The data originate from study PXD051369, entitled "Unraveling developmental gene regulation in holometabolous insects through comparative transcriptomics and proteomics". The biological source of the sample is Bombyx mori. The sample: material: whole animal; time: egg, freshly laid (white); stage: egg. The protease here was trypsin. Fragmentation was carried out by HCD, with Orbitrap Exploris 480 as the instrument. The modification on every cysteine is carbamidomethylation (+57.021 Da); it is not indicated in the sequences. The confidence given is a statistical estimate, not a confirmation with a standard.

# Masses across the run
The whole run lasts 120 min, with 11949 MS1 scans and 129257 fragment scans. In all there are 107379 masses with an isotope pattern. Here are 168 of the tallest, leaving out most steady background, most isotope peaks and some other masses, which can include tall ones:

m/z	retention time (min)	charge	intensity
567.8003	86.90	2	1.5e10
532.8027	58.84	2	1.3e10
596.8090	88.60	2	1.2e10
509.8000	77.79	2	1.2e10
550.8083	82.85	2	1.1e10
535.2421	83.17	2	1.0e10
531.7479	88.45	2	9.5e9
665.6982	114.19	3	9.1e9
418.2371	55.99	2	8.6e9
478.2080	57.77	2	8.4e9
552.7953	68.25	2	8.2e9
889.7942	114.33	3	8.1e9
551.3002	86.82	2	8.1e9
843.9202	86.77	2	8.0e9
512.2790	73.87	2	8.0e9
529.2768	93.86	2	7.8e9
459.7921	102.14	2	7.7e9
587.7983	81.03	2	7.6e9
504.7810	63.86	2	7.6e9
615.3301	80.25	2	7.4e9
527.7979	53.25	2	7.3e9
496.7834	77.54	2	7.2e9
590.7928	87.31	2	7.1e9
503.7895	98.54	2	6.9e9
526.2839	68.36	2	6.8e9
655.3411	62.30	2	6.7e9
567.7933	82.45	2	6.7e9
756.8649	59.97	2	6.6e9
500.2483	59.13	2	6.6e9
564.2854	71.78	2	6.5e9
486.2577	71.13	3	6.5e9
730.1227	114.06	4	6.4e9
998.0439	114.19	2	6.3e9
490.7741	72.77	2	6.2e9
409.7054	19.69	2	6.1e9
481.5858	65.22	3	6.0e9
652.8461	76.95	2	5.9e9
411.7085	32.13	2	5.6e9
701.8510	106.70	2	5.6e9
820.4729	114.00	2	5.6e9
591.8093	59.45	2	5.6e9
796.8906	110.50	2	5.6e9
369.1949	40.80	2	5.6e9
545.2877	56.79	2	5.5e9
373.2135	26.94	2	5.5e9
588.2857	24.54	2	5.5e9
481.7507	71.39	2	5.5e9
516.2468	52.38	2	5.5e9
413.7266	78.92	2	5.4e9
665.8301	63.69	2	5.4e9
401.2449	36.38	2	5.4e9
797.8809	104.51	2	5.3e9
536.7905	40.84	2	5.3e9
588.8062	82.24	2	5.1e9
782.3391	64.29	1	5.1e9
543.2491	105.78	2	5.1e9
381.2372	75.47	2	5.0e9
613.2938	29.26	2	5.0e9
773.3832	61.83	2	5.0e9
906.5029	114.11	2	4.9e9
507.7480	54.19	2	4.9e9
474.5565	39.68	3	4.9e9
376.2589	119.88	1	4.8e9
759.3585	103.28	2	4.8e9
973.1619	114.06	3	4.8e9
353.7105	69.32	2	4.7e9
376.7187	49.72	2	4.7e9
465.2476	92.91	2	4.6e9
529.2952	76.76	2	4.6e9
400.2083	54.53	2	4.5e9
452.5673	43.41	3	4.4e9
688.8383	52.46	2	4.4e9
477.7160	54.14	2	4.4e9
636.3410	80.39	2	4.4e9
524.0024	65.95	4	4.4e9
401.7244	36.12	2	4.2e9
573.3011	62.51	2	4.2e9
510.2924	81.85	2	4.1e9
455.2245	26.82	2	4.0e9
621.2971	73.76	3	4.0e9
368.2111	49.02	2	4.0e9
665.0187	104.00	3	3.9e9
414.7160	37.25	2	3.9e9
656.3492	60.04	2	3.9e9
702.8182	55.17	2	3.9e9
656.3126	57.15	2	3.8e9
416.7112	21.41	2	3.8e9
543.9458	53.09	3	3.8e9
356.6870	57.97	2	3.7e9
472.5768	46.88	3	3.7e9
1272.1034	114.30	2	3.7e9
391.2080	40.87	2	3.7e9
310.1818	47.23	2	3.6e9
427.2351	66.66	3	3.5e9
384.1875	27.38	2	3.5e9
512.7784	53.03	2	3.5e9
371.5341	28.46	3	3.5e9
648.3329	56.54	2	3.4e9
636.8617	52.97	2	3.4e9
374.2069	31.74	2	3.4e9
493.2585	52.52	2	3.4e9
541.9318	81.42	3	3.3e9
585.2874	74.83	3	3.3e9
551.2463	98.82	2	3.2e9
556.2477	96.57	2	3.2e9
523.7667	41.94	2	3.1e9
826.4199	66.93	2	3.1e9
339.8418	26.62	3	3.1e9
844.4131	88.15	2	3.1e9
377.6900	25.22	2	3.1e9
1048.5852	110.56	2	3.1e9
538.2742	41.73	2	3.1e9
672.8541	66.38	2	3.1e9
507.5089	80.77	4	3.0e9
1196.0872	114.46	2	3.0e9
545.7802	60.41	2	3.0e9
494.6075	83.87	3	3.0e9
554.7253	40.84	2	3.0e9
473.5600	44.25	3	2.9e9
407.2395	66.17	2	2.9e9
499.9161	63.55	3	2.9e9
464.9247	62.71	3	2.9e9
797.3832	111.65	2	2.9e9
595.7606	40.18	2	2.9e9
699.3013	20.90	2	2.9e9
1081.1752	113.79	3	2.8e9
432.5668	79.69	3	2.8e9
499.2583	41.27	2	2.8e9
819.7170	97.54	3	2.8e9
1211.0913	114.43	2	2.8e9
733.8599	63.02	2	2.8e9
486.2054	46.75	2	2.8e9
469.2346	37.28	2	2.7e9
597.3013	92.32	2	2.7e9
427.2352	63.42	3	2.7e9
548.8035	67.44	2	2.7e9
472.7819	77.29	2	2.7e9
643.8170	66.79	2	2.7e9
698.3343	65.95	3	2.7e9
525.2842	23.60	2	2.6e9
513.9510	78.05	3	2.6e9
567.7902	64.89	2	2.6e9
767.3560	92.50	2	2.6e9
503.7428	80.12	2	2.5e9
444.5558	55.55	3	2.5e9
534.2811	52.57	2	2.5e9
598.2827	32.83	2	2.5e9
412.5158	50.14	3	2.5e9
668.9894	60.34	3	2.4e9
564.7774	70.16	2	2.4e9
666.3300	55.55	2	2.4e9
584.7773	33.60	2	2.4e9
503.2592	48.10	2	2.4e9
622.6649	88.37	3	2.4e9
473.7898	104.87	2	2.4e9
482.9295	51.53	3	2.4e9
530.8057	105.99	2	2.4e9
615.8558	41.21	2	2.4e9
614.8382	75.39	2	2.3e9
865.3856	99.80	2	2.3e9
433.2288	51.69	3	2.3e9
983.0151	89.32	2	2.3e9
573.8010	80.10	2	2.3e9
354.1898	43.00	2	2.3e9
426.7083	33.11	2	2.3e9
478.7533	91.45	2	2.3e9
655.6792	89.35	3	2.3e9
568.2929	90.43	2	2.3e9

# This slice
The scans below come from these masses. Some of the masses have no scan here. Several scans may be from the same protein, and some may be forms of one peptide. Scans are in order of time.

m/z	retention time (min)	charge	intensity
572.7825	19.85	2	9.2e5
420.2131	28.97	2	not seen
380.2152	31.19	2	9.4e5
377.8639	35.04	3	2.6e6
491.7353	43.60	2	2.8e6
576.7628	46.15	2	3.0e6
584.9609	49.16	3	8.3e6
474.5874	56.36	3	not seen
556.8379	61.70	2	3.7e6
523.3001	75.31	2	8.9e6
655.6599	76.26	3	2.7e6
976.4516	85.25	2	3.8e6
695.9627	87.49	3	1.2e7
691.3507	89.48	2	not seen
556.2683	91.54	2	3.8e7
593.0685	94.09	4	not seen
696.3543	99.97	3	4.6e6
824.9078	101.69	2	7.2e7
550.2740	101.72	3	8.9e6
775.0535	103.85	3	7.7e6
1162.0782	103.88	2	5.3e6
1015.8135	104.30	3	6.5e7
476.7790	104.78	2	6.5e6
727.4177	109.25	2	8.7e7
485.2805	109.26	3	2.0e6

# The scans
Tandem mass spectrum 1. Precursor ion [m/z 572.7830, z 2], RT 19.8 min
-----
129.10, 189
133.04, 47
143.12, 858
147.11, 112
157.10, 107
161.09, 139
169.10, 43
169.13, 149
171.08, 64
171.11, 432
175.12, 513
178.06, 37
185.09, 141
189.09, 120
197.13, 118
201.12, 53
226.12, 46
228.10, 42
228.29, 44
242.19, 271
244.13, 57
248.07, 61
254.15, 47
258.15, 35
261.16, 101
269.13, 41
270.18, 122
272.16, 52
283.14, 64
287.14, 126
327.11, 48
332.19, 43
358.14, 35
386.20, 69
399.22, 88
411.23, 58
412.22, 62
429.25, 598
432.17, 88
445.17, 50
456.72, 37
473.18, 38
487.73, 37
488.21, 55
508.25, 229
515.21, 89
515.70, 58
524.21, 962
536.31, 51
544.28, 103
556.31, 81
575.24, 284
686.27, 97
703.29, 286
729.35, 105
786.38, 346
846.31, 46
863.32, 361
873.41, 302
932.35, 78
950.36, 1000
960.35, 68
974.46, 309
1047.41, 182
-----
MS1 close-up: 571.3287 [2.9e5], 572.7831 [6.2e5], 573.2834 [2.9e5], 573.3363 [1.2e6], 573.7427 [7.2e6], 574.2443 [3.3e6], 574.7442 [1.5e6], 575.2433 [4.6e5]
Peaks accounted for: y1+ = 147.11, y2+ = 261.16, y3+ = 332.19, y4+ = 429.25, y5+ = 544.28, y7+ = 729.35, y8+ = 786.38, y9+ = 873.41, y10+ = 974.46, y10++ = 487.73, b2+ = 171.11, b3+ = 272.16, y1-H2O+ = 129.10, y2-NH3+ = 244.13, y4-H2O+ = 411.23, y4-NH3+ = 412.22, b3-H2O+ = 254.15, a2+ = 143.12, internal PAN = 283.14, internal GGQD = 358.14
Proposed sequence: AVTSGGQDPANK
Estimated confidence: firm, 99%

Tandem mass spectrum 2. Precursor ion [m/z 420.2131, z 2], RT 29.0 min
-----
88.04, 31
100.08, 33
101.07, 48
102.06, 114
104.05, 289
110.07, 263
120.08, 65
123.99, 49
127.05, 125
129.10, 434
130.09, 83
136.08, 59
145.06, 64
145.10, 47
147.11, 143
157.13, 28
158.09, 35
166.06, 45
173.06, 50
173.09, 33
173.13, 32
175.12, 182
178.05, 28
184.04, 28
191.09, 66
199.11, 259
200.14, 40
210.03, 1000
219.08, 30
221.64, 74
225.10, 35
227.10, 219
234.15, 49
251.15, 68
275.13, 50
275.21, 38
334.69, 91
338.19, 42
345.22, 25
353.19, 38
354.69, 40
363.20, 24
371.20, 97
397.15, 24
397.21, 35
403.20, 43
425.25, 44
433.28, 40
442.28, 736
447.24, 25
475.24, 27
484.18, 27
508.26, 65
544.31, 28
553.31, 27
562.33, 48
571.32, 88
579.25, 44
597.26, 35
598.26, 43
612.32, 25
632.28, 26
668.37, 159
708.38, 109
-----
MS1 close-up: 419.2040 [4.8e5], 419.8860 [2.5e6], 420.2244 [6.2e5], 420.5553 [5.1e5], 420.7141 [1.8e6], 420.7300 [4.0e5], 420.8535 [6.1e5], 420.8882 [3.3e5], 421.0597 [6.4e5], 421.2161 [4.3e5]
Peaks accounted for: y1+ = 147.11, y3+ = 371.20, y4+ = 508.26, y6+ = 708.38, y6++ = 354.69, b2+ = 219.08, y1-H2O+ = 129.10, y1-NH3+ = 130.09, y3-H2O+ = 353.19, a2+ = 191.09, internal SLH = 338.19, internal SLHH = 475.24, imm. M = 104.05, imm. H = 110.07
Proposed sequence: MSLHHSK
Estimated confidence: good, 90%

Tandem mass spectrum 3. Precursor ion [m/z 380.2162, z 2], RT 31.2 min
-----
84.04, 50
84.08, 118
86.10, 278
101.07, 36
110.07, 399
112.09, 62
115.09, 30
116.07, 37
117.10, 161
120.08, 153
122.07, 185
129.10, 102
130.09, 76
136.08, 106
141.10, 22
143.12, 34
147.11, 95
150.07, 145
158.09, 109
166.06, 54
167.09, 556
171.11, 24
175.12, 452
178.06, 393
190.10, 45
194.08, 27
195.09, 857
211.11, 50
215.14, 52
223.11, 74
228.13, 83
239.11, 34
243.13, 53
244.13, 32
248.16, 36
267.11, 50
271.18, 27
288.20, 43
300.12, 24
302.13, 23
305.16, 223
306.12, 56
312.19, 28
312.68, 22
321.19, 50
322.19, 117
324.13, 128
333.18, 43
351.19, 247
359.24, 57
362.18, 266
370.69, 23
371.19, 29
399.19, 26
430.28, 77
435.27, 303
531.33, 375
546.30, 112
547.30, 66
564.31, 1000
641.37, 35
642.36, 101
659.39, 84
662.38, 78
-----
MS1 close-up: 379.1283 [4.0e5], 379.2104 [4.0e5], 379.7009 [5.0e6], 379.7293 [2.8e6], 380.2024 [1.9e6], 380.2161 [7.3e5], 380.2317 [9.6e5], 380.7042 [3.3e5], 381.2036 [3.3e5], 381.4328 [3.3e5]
Peaks accounted for: y1+ = 147.11, y2+ = 248.16, y6+ = 662.38, b3+ = 300.12, b4+ = 399.19, y1-H2O+ = 129.10, y1-NH3+ = 130.09, a4+ = 371.19, imm. K-NH3 = 84.08, imm. L/I = 86.10
Proposed sequence: PSDVLTK
Estimated confidence: tentative, 60%

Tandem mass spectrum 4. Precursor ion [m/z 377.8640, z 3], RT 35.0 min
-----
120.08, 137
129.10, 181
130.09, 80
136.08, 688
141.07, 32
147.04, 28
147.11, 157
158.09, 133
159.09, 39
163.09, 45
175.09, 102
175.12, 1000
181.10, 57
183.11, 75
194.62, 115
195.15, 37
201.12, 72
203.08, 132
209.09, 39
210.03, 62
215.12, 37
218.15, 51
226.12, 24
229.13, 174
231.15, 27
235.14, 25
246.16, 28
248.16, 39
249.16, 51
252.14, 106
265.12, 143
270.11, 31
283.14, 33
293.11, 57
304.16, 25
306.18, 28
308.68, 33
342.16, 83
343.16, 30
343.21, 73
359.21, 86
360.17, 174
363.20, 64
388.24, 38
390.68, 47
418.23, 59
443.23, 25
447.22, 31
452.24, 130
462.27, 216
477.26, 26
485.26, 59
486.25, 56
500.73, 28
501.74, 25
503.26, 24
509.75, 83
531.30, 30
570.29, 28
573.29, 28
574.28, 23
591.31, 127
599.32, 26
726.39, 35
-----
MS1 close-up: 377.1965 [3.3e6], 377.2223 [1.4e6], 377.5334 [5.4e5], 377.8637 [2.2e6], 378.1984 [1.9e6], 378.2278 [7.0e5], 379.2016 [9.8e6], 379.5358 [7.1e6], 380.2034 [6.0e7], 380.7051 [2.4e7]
Peaks accounted for: y1+ = 175.12, y3+ = 388.24, y3++ = 194.62, y4++ = 252.14, y5++ = 308.68, y8++ = 452.24, y9++ = 509.75, y1-NH3+ = 158.09, y4-H2O+ = 485.26, y4-NH3+ = 486.25, y8-H2O++ = 443.23, a2+ = 201.12
Proposed sequence: LDGTELN[Deamidated]GRR
Estimated confidence: firm, 99%

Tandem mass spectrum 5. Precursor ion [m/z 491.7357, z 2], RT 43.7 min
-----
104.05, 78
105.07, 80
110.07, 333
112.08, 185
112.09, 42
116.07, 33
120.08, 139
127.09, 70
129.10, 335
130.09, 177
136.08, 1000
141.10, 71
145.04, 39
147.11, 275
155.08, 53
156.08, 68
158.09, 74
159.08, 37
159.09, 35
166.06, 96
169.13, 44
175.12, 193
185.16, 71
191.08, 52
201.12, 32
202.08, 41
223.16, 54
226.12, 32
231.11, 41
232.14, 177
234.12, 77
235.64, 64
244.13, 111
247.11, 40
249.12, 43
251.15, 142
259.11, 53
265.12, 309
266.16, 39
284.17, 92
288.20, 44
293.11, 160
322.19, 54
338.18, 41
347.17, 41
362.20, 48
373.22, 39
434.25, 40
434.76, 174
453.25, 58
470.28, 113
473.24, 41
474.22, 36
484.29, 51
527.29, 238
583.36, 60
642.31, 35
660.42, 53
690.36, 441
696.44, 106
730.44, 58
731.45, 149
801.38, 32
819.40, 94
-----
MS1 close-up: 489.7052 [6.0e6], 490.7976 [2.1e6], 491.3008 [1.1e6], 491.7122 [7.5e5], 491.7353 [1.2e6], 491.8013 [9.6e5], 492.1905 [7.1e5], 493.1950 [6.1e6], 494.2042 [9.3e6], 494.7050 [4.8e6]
Peaks accounted for: y1+ = 175.12, y3+ = 373.22, y4+ = 470.28, y4++ = 235.64, y5+ = 527.29, y6+ = 690.36, y7+ = 819.40, b2+ = 293.11, y1-NH3+ = 158.09, y4-NH3+ = 453.25, y7-H2O+ = 801.38, a2+ = 265.12, imm. R-NH3 = 112.09, imm. Y = 136.08
Proposed sequence: YEYGPPTR
Estimated confidence: good, 95%

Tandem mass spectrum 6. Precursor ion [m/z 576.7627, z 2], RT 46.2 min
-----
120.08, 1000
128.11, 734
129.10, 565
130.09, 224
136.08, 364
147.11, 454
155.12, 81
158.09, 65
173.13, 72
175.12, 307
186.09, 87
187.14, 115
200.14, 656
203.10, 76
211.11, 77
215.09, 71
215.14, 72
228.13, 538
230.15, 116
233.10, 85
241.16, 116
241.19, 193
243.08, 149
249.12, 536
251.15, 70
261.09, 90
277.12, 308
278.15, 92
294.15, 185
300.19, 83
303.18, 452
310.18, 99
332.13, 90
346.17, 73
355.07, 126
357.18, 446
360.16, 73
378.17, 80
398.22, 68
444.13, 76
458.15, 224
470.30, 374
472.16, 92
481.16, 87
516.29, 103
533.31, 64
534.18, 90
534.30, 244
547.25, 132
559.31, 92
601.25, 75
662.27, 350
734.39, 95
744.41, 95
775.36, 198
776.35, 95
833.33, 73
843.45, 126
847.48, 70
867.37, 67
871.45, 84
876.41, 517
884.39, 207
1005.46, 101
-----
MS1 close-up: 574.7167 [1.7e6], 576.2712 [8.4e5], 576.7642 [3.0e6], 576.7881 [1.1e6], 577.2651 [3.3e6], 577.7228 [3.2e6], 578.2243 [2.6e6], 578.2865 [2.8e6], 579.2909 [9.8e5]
Peaks accounted for: y1+ = 175.12, y2+ = 303.18, y4+ = 547.25, y5+ = 662.27, y6+ = 775.36, y7+ = 876.41, y8+ = 1005.46, b2+ = 277.12, b3+ = 378.17, y1-NH3+ = 158.09, b3-H2O+ = 360.16, a2+ = 249.12, imm. F = 120.08
Proposed sequence: FETLDEDQR
Estimated confidence: firm, 99%

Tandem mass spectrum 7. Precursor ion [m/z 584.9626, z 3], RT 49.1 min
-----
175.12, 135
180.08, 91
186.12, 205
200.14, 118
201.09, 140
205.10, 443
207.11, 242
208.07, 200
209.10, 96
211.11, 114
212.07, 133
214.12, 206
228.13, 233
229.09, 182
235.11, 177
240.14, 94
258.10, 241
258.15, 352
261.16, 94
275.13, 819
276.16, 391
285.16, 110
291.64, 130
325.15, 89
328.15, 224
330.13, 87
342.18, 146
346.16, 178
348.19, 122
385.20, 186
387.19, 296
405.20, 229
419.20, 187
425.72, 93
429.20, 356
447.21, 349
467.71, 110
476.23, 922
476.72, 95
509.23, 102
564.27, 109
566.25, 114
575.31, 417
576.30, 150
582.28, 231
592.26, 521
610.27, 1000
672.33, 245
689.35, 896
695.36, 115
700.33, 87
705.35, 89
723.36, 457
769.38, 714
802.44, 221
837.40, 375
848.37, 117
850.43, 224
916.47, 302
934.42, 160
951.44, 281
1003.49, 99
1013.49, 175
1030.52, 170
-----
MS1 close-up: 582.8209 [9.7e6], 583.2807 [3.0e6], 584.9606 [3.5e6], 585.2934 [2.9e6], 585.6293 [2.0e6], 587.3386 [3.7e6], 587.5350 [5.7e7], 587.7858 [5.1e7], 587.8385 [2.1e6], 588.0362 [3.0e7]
Peaks accounted for: y2+ = 276.16, y3+ = 405.20, y4+ = 476.23, y5+ = 575.31, y6+ = 689.35, y7+ = 802.44, y8+ = 916.47, y9+ = 1030.52, b2+ = 275.13, b3+ = 346.16, b4+ = 447.21, b5+ = 610.27, b6+ = 723.36, b7+ = 837.40, b7++ = 419.20, b8+ = 951.44, y2-H2O+ = 258.15, y3-H2O+ = 387.19, y6-NH3+ = 672.33, y9-NH3+ = 1013.49, y12-H2O++ = 695.36, b3-H2O+ = 328.15, b4-H2O+ = 429.20, b5-H2O+ = 592.26, b6-H2O+ = 705.35, b8-NH3+ = 934.42, b8-NH3++ = 467.71, a5+ = 582.28, internal NV-CO = 186.12, internal IN-CO = 200.14, internal HA = 209.10, internal NV = 214.12, internal IN = 228.13, internal NN = 229.09, internal NVA = 285.16, internal AEE = 330.13, internal INN = 342.18
Proposed sequence: HHATYINNLNVAEEK
Estimated confidence: firm, 99%

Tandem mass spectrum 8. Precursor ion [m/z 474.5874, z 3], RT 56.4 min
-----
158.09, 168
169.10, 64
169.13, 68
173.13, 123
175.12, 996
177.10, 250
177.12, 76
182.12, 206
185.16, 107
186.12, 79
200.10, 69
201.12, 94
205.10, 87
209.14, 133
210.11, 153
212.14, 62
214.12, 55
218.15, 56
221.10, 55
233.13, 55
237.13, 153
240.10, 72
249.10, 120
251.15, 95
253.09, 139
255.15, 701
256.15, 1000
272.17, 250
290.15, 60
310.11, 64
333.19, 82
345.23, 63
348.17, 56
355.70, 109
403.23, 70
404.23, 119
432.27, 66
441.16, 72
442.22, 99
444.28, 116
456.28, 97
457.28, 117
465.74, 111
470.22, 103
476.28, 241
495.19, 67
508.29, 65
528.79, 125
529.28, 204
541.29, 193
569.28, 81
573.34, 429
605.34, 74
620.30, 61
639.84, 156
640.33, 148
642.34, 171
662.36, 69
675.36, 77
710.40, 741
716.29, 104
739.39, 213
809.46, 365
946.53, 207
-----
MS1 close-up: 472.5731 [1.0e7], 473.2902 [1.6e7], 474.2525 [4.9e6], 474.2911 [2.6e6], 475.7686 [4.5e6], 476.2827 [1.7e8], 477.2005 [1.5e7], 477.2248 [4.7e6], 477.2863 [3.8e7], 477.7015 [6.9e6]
Peaks accounted for: y1+ = 175.12, y2+ = 290.15, y3+ = 403.23, y5+ = 573.34, y6+ = 710.40, y6++ = 355.70, y7+ = 809.46, y8+ = 946.53, y11++ = 639.84, y12++ = 675.36, b3+ = 200.10, y1-NH3+ = 158.09, y9-H2O++ = 528.79, y9-NH3++ = 529.28, internal GFQH = 470.22
Proposed sequence: AAGFQHVHGLLDR isolated at M+1
Estimated confidence: firm, 99%

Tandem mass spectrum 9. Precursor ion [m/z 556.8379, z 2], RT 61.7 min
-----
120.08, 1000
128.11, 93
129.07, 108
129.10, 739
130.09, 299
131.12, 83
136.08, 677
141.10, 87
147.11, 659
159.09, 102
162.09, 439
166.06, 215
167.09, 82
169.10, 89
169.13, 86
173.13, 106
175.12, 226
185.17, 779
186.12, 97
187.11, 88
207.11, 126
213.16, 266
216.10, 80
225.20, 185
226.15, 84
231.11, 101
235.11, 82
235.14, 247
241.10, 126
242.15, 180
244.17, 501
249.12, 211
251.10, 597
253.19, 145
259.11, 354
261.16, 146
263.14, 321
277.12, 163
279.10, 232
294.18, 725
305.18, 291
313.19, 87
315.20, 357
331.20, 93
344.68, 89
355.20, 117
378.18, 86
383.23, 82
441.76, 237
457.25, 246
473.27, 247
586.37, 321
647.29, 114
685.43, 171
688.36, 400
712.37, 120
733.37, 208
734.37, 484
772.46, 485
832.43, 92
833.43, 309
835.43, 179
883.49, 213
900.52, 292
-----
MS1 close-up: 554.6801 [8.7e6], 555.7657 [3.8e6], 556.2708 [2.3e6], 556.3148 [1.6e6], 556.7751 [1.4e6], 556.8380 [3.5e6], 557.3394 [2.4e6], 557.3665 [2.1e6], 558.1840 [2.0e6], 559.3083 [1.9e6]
Peaks accounted for: y1+ = 147.11, y2+ = 244.17, y4+ = 473.27, y6+ = 685.43, y7+ = 772.46, y8+ = 900.52, b2+ = 213.16, y1-H2O+ = 129.10, y1-NH3+ = 130.09, y2-H2O+ = 226.15, y3-NH3+ = 355.20, y8-NH3+ = 883.49, y8-H2O++ = 441.76, a2+ = 185.17
Proposed sequence: VLQSVLTQPK
Estimated confidence: firm, 99%

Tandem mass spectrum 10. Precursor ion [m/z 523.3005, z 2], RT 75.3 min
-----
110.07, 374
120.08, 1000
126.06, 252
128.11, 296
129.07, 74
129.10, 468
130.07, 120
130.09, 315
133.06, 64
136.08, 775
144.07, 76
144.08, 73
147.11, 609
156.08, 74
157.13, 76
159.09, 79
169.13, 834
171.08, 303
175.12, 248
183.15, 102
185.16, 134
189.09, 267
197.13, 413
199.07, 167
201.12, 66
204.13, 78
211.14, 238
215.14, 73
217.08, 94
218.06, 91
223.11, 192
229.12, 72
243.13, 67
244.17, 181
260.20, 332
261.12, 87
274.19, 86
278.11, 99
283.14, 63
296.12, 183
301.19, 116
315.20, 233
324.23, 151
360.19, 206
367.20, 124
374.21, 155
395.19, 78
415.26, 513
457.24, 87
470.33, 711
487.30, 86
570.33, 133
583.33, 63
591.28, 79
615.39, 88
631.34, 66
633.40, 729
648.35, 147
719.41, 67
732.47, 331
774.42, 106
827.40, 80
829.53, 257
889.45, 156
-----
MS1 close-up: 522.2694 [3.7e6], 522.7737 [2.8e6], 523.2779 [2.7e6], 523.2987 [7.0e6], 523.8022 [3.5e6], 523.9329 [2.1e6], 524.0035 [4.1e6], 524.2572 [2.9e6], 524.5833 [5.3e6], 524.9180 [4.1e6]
Peaks accounted for: y1+ = 147.11, y2+ = 260.20, y4+ = 470.33, y5+ = 633.40, y6+ = 732.47, y7+ = 829.53, y7++ = 415.26, b2+ = 217.08, y1-H2O+ = 129.10, y1-NH3+ = 130.09, b2-H2O+ = 199.07, b3-H2O+ = 296.12, b4-H2O+ = 395.19, a2+ = 189.09, internal PII = 324.23, internal PVY = 360.19, internal YPI = 374.21, internal PVYP = 457.24, internal YPII = 487.30, internal PVYPI = 570.33, imm. Y = 136.08
Proposed sequence: ESPVYPIIK
Estimated confidence: firm, 99%

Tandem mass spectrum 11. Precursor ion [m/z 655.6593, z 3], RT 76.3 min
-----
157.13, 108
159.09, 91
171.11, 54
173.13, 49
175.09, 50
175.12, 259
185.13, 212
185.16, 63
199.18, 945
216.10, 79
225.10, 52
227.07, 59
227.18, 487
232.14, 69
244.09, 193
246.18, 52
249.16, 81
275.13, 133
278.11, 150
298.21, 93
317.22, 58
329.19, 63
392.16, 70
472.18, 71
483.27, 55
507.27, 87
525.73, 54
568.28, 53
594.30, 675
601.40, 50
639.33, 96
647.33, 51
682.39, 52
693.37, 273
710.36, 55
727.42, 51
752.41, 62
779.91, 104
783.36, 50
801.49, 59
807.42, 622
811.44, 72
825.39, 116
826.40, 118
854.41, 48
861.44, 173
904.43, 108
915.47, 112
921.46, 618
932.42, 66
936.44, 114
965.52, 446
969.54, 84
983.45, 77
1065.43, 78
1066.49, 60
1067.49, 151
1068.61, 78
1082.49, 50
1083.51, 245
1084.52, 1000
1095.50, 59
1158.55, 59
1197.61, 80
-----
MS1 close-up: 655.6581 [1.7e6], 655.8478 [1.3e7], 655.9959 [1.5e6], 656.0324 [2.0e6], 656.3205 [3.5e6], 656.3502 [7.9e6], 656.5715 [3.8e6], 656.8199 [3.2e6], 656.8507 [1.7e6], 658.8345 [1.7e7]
Peaks accounted for: y1+ = 175.12, y2+ = 232.14, y3+ = 329.19, y5+ = 639.33, y6+ = 710.36, y7+ = 807.42, y14++ = 779.91, y15++ = 861.44, b2+ = 244.09, b8+ = 915.47, b10+ = 1158.55, y8-H2O+ = 904.43, b2-NH3+ = 227.07, a2+ = 216.10
Proposed sequence: DQYALRPAQDPAYFPGR
Estimated confidence: firm, 99%

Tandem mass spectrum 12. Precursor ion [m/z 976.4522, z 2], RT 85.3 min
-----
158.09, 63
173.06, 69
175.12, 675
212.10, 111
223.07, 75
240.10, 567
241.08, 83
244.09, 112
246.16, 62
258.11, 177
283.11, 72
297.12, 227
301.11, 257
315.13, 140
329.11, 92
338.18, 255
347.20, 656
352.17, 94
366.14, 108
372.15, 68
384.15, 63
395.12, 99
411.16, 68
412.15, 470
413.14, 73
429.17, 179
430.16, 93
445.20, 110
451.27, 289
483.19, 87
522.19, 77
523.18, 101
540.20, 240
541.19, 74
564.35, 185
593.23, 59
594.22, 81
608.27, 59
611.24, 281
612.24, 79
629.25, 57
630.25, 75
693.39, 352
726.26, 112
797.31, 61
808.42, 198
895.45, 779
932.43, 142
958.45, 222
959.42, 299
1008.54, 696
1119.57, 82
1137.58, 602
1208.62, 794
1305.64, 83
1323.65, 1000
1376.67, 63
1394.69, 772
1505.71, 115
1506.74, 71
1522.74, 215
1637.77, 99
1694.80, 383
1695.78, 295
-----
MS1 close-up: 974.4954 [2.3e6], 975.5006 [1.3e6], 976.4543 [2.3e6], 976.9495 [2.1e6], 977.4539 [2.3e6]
Peaks accounted for: y1+ = 175.12, y2+ = 338.18, y3+ = 451.27, y4+ = 564.35, y5+ = 693.39, y6+ = 808.42, y7+ = 895.45, y8+ = 1008.54, y9+ = 1137.58, y10+ = 1208.62, y11+ = 1323.65, y12+ = 1394.69, y13+ = 1522.74, y14+ = 1637.77, y15+ = 1694.80, b2+ = 258.11, b3+ = 315.13, b4+ = 430.16, b6+ = 629.25, y1-NH3+ = 158.09, y9-H2O+ = 1119.57, y11-H2O+ = 1305.64, y12-H2O+ = 1376.67, y13-NH3+ = 1505.71, b2-H2O+ = 240.10, b3-H2O+ = 297.12, b4-H2O+ = 412.15, b5-H2O+ = 540.20, b5-NH3+ = 541.19, b6-H2O+ = 611.24, b7-H2O+ = 726.26, b8-H2O+ = 797.31, internal GD = 173.06, internal DQ = 244.09, internal QGD = 301.11, internal GDQA = 372.15, internal QGDQ = 429.17
Proposed sequence: EQGDQADAELSDEILYR
Estimated confidence: firm, 99%

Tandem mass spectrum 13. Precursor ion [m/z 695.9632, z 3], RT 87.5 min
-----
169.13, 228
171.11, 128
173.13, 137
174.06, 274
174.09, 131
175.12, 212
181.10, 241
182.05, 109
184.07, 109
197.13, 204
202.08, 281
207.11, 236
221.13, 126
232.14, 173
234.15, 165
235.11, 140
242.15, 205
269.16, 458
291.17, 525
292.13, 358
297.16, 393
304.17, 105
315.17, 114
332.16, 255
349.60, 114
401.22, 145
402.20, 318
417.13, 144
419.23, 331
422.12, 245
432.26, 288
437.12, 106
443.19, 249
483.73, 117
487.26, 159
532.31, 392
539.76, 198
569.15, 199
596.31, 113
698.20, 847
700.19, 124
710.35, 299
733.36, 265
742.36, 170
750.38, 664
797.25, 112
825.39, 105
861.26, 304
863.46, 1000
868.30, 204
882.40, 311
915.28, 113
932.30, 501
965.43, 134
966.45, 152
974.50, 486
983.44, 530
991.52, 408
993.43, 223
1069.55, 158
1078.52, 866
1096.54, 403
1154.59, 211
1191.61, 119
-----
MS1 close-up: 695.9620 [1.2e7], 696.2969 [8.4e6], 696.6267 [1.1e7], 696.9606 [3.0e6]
Peaks accounted for: none
Proposed sequence: no confident match

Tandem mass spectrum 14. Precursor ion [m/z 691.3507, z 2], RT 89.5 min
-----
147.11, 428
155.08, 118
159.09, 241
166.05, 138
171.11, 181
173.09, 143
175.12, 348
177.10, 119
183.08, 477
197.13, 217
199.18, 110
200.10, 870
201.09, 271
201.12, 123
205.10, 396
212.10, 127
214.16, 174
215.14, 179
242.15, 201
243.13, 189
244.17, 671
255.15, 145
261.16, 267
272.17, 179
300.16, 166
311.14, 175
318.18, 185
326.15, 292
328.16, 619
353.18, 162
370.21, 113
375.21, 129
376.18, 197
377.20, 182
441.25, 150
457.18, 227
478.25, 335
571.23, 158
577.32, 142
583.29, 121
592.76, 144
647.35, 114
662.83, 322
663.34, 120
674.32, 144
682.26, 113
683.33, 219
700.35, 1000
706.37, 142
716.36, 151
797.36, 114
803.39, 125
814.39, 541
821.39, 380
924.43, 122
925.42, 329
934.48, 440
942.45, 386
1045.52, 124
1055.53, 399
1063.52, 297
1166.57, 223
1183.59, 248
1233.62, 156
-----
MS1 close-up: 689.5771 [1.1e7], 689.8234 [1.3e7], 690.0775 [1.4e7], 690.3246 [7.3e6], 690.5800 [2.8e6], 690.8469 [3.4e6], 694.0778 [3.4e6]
Peaks accounted for: y1+ = 147.11, y3+ = 377.20, y4+ = 478.25, y5+ = 577.32, y6+ = 706.37, y7+ = 821.39, y8+ = 934.48, y9+ = 1063.52, y11+ = 1233.62, b2+ = 205.10, b3+ = 318.18, y7-H2O+ = 803.39, a2+ = 177.10, internal GLE = 300.16
Proposed sequence: FGLELDEVTTEK isolated at M+1
Estimated confidence: firm, 99%

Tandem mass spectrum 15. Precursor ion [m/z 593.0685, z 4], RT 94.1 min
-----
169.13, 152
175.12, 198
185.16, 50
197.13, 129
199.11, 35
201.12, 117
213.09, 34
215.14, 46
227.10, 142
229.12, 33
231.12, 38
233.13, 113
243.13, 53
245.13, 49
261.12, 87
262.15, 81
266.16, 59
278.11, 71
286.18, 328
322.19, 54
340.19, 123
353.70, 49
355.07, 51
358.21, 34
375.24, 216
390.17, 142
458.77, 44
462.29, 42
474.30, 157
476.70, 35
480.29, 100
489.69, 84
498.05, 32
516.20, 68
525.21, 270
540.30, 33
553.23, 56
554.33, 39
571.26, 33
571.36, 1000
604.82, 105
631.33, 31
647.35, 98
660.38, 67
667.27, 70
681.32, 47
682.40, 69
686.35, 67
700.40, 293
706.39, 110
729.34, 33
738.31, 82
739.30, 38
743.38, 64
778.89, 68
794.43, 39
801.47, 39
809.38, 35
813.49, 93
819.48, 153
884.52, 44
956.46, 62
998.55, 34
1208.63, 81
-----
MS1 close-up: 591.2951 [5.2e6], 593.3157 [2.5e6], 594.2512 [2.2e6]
Peaks accounted for: y1+ = 175.12, y2+ = 262.15, y3+ = 375.24, y4+ = 474.30, y5+ = 571.36, y5++ = 286.18, y6+ = 700.40, y7+ = 813.49, y8+ = 884.52, y9+ = 998.55, b2+ = 266.16, b4+ = 480.29, b6+ = 706.39, b6++ = 353.70, b7+ = 819.48, b8++ = 458.77, b9++ = 540.30, b10+ = 1208.63, b10++ = 604.82, b11++ = 686.35, b12++ = 743.38, b13++ = 778.89, y2-NH3+ = 245.13, y3-NH3+ = 358.21, y5-NH3+ = 554.33, b4-H2O+ = 462.29, b7-H2O+ = 801.47, internal PV-CO = 169.13, internal PV = 197.13, internal PE-CO = 199.11, internal IS = 201.12, internal TL = 215.14, internal PE = 227.10, internal PY-CO = 233.13, internal EL = 243.13, internal PY = 261.12, internal YN = 278.11, internal LPE = 340.19, internal PYE = 390.17, internal PYEY = 553.23, internal PYEYN = 667.27, internal PYEYNA = 738.31
Proposed sequence: KHTLPELPYEYNALEPVISR
Estimated confidence: firm, 99%

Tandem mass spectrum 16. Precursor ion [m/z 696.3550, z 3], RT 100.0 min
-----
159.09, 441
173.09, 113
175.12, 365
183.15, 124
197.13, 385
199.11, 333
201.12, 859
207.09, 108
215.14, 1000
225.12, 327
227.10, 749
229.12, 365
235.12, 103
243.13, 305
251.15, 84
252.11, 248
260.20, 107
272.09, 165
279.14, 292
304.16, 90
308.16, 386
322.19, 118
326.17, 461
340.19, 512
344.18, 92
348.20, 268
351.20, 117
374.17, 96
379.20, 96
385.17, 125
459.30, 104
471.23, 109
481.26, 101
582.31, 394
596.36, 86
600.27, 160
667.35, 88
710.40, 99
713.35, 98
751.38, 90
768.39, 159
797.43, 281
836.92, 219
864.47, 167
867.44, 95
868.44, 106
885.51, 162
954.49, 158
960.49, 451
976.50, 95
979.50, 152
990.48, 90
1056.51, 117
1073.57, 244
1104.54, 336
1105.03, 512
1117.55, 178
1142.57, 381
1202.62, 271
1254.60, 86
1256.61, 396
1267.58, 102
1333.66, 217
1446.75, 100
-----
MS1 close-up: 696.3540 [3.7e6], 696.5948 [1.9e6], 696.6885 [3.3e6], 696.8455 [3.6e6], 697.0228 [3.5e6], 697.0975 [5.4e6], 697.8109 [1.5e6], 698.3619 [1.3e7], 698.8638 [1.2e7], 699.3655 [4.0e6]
Peaks accounted for: y2+ = 260.20, y4+ = 459.30, y5+ = 596.36, y6+ = 710.40, y7+ = 797.43, y8+ = 960.49, y9+ = 1073.57, y10+ = 1202.62, y11+ = 1333.66, y12+ = 1446.75, y14++ = 836.92, y17++ = 979.50, b2+ = 243.13, b3+ = 344.18, b2-H2O+ = 225.12, b3-H2O+ = 326.17, a2+ = 215.14, internal PEL = 340.19, internal ELM = 374.17, internal PELM = 471.23, internal PELME = 600.27, internal PELMEL = 713.35
Proposed sequence: ELTAPELMELYSNHAQLK
Estimated confidence: firm, 99%

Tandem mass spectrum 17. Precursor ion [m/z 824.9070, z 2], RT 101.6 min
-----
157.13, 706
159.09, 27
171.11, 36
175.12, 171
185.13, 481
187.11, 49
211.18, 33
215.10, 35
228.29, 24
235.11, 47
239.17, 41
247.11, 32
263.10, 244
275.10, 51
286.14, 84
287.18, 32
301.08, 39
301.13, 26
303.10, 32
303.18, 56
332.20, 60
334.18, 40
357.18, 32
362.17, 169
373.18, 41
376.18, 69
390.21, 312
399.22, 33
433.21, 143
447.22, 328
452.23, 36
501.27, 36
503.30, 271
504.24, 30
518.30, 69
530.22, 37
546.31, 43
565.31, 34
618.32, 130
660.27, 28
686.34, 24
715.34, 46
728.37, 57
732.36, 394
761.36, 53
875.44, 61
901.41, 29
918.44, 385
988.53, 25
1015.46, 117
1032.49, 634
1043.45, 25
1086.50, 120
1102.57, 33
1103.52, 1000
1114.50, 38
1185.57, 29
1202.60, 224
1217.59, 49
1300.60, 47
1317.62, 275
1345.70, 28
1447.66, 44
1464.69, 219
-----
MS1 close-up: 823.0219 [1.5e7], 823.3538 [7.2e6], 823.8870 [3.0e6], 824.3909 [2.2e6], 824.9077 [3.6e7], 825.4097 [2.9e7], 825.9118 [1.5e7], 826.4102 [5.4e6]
Peaks accounted for: y1+ = 175.12, y2+ = 303.18, y3+ = 390.21, y4+ = 503.30, y5+ = 618.32, y6+ = 732.36, y7+ = 918.44, y8+ = 1032.49, y9+ = 1103.52, y10+ = 1202.60, y11+ = 1317.62, y12+ = 1464.69, b2+ = 185.13, b3+ = 332.20, b4+ = 447.22, y3-NH3+ = 373.18, y6-NH3+ = 715.34, y7-NH3+ = 901.41, y8-NH3+ = 1015.46, y9-NH3+ = 1086.50, y10-NH3+ = 1185.57, y11-NH3+ = 1300.60, y12-NH3+ = 1447.66, a2+ = 157.13, internal VA = 171.11, internal DV-CO = 187.11, internal DV = 215.10, internal FD-CO = 235.11, internal FD = 263.10, internal DVA = 286.14, internal NW = 301.13, internal FDV = 362.17, internal IFD = 376.18, internal FDVA = 433.21, imm. W = 159.09
Proposed sequence: AIFDVANWNDISQR
Estimated confidence: firm, 99%

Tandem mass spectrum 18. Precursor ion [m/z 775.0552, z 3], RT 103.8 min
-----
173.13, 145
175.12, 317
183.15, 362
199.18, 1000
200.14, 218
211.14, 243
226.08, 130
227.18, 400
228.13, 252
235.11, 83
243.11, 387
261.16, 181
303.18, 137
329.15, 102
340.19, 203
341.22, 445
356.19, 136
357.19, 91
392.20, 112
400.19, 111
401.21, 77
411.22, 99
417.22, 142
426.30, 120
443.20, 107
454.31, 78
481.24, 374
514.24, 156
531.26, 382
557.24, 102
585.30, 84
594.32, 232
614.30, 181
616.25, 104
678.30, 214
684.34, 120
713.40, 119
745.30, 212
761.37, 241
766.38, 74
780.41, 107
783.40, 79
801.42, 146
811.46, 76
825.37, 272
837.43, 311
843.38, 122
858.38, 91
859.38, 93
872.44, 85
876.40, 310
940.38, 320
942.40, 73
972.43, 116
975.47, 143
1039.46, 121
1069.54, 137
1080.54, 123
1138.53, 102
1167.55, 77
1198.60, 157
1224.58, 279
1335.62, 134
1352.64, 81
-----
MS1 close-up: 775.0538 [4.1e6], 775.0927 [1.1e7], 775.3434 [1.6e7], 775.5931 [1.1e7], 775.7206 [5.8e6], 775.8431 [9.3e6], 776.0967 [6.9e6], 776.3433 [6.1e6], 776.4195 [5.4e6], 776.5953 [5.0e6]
Peaks accounted for: y2+ = 261.16, y4+ = 481.24, y5+ = 594.32, y6+ = 780.41, y7+ = 837.43, y9+ = 1080.54, y10+ = 1167.55, y11+ = 1224.58, y12+ = 1352.64, b2+ = 243.11, b3+ = 356.19, b8+ = 801.42, b9+ = 872.44, y12-NH3+ = 1335.62, y19-H2O++ = 975.47, b2-NH3+ = 226.08, b7-H2O+ = 684.34, b8-H2O+ = 783.40
Proposed sequence: NQLSTASVAVQGSGWGWLGYNK
Estimated confidence: firm, 99%

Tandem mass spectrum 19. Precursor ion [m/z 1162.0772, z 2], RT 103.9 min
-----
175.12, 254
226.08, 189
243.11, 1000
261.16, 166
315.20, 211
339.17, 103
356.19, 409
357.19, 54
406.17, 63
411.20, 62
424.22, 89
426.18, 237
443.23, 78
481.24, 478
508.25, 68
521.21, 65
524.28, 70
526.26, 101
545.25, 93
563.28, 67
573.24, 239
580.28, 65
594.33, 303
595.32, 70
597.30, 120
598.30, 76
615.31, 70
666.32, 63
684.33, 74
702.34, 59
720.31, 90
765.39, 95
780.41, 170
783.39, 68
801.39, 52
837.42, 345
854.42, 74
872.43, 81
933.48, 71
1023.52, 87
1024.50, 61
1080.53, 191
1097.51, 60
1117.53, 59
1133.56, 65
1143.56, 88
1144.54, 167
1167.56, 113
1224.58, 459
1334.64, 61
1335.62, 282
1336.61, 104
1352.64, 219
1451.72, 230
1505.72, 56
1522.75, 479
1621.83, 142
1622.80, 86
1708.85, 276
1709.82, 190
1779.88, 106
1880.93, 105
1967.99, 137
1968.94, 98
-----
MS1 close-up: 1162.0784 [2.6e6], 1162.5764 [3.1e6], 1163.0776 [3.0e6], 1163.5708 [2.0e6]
The same neutral mass as scan 18, in a different charge state and at about the same time. Shared peaks include that scan's y4+, y5+, y6+, y7+, y9+, y10+, y11+ and y12+.
Peaks accounted for: y2+ = 261.16, y3+ = 424.22, y4+ = 481.24, y5+ = 594.33, y6+ = 780.41, y7+ = 837.42, y8+ = 1023.52, y9+ = 1080.53, y10+ = 1167.56, y11+ = 1224.58, y12+ = 1352.64, y13+ = 1451.72, y14+ = 1522.75, y15+ = 1621.83, y16+ = 1708.85, y17+ = 1779.88, y18+ = 1880.93, y19+ = 1967.99, b2+ = 243.11, b3+ = 356.19, b4+ = 443.23, b6+ = 615.31, b7+ = 702.34, b8+ = 801.39, b9+ = 872.43, y12-H2O+ = 1334.64, y12-NH3+ = 1335.62, y14-NH3+ = 1505.72, b2-NH3+ = 226.08, b3-NH3+ = 339.17, b5-H2O+ = 526.26, b6-H2O+ = 597.30, b7-H2O+ = 684.33, b8-H2O+ = 783.39
Proposed sequence: NQLSTASVAVQGSGWGWLGYNK
Estimated confidence: firm, 99%

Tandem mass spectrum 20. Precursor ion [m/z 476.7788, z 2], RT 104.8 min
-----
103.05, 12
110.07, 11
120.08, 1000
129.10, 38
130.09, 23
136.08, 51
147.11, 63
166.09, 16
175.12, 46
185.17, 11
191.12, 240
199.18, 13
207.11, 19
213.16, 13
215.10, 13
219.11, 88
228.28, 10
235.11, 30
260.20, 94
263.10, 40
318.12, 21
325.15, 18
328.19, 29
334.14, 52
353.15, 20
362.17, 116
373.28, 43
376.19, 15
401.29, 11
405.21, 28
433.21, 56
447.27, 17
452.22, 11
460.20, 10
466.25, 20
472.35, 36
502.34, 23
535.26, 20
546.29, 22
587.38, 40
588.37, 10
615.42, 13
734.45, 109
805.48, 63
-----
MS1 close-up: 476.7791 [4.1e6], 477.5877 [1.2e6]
Peaks accounted for: y1+ = 147.11, y2+ = 260.20, y3+ = 373.28, y4+ = 472.35, y5+ = 587.38, y6+ = 734.45, y7+ = 805.48, b2+ = 219.11, y1-H2O+ = 129.10, y1-NH3+ = 130.09, a2+ = 191.12, internal VI-CO = 185.17, internal VI = 213.16, internal DV = 215.10, internal FD-CO = 235.11, internal FD = 263.10, internal DVI = 328.19, internal AFD = 334.14, internal FDV = 362.17, internal AFDV = 433.21, imm. F = 120.08
Proposed sequence: FAFDVILK
Estimated confidence: firm, 99%

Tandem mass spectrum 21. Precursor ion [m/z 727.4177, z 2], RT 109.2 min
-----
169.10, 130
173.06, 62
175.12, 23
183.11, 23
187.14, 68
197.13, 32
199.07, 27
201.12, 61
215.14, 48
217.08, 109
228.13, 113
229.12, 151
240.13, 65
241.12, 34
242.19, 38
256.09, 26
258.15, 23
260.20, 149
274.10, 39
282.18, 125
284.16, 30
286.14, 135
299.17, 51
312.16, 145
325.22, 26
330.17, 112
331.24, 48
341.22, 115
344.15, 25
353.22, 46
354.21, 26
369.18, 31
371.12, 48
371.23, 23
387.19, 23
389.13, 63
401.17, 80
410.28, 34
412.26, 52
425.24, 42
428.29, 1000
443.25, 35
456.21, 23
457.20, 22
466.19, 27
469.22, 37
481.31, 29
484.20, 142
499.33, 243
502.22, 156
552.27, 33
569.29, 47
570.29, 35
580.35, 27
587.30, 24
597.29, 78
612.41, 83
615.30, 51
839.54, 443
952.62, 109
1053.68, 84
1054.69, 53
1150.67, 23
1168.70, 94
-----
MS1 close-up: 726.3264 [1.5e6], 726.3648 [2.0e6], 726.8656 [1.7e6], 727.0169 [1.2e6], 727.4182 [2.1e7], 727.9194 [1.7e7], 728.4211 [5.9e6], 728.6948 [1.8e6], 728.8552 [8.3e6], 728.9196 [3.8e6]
Peaks accounted for: y2+ = 260.20, y3+ = 331.24, y4+ = 428.29, y5+ = 499.33, y6+ = 612.41, y8+ = 839.54, y9+ = 952.62, y10+ = 1053.68, y11+ = 1168.70, b2+ = 173.06, b3+ = 286.14, b4+ = 401.17, b5+ = 502.22, b6+ = 615.30, y2-H2O+ = 242.19, y4-H2O+ = 410.28, b5-H2O+ = 484.20, b6-H2O+ = 597.29, a3+ = 258.15, a6+ = 587.30, internal AP = 169.10, internal TI-CO = 187.14, internal TI-H2O = 197.13, internal DT-H2O = 199.07, internal DI-CO = 201.12, internal TI = 215.14, internal DT = 217.08, internal IN = 228.13, internal DI = 229.12, internal APA = 240.13, internal LAP = 282.18, internal NLA = 299.17, internal IDT-H2O = 312.16, internal IDT = 330.17, internal IIN = 341.22, internal DID = 344.15, internal LAPA = 353.22, internal INLA = 412.26, internal IDTI = 443.25
Proposed sequence: GDIDTIINLAPALK
Estimated confidence: firm, 99%

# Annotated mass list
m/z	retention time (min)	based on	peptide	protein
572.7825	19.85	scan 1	AVTSGGQDPANK	FRSB
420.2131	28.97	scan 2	MSLHHSK	Mn sod
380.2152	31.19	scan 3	PSDVLTK (uncertain)	Mn sod, if the peptide is right
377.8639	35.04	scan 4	LDGTELN[Deamidated]GRR	SFRS6
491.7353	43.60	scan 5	YEYGPPTR	SFRS6
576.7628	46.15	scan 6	FETLDEDQR	Carbohydrate sulfotransferase (A0A8R2DNY8)
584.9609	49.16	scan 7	HHATYINNLNVAEEK	Mn sod
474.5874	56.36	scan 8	AAGFQHVHGLLDR isolated at M+1	FRSB
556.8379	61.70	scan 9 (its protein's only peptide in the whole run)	VLQSVLTQPK	glutathione transferase (Q7Z1E3) (rests on one peptide)
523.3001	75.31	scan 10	ESPVYPIIK	FRSB
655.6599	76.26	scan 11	DQYALRPAQDPAYFPGR	FRSB
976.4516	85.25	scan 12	EQGDQADAELSDEILYR	FRSB
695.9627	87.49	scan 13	no label	-
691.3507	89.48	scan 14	FGLELDEVTTEK isolated at M+1	FRSB
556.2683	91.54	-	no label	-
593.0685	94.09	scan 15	KHTLPELPYEYNALEPVISR	Mn sod
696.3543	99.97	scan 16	ELTAPELMELYSNHAQLK	FRSB
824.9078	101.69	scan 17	AIFDVANWNDISQR	Mn sod
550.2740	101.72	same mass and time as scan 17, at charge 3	AIFDVANWNDISQR	Mn sod
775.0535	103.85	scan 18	NQLSTASVAVQGSGWGWLGYNK	Mn sod
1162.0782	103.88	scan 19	NQLSTASVAVQGSGWGWLGYNK	Mn sod
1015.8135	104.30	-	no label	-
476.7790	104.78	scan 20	FAFDVILK	Carbohydrate sulfotransferase (A0A8R2DNY8)
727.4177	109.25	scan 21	GDIDTIINLAPALK	Mn sod
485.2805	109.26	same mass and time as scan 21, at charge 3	GDIDTIINLAPALK	Mn sod

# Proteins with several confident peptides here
- Scans 1, 8, 10, 11, 12, 14 and 16: 7 peptides of Phenylalanine--tRNA ligase beta subunit (FRSB, E0D4V7). These scans cover residues 31-42, 48-64, 190-207, 215-223, 381-392, 502-514 and 525-541 of its 583 residues.
- Scans 2, 7, 15, 17, 18, 19 and 21: 6 peptides of Superoxide dismutase (Mn sod, Q65Y02). These scans cover residues 20-39, 42-63, 71-84, 127-148 and 197-210 of its 216 residues. Scan 3 may belong here too.
- Scans 4 and 5: 2 peptides of Splicing factor arginine/serine-rich 6 (SFRS6, Q0ZAL8). These scans cover residues 99-106 and 165-174 of its 306 residues.
- Scans 6 and 20: 2 peptides of Carbohydrate sulfotransferase (A0A8R2DNY8). These scans cover residues 288-304 of its 377 residues.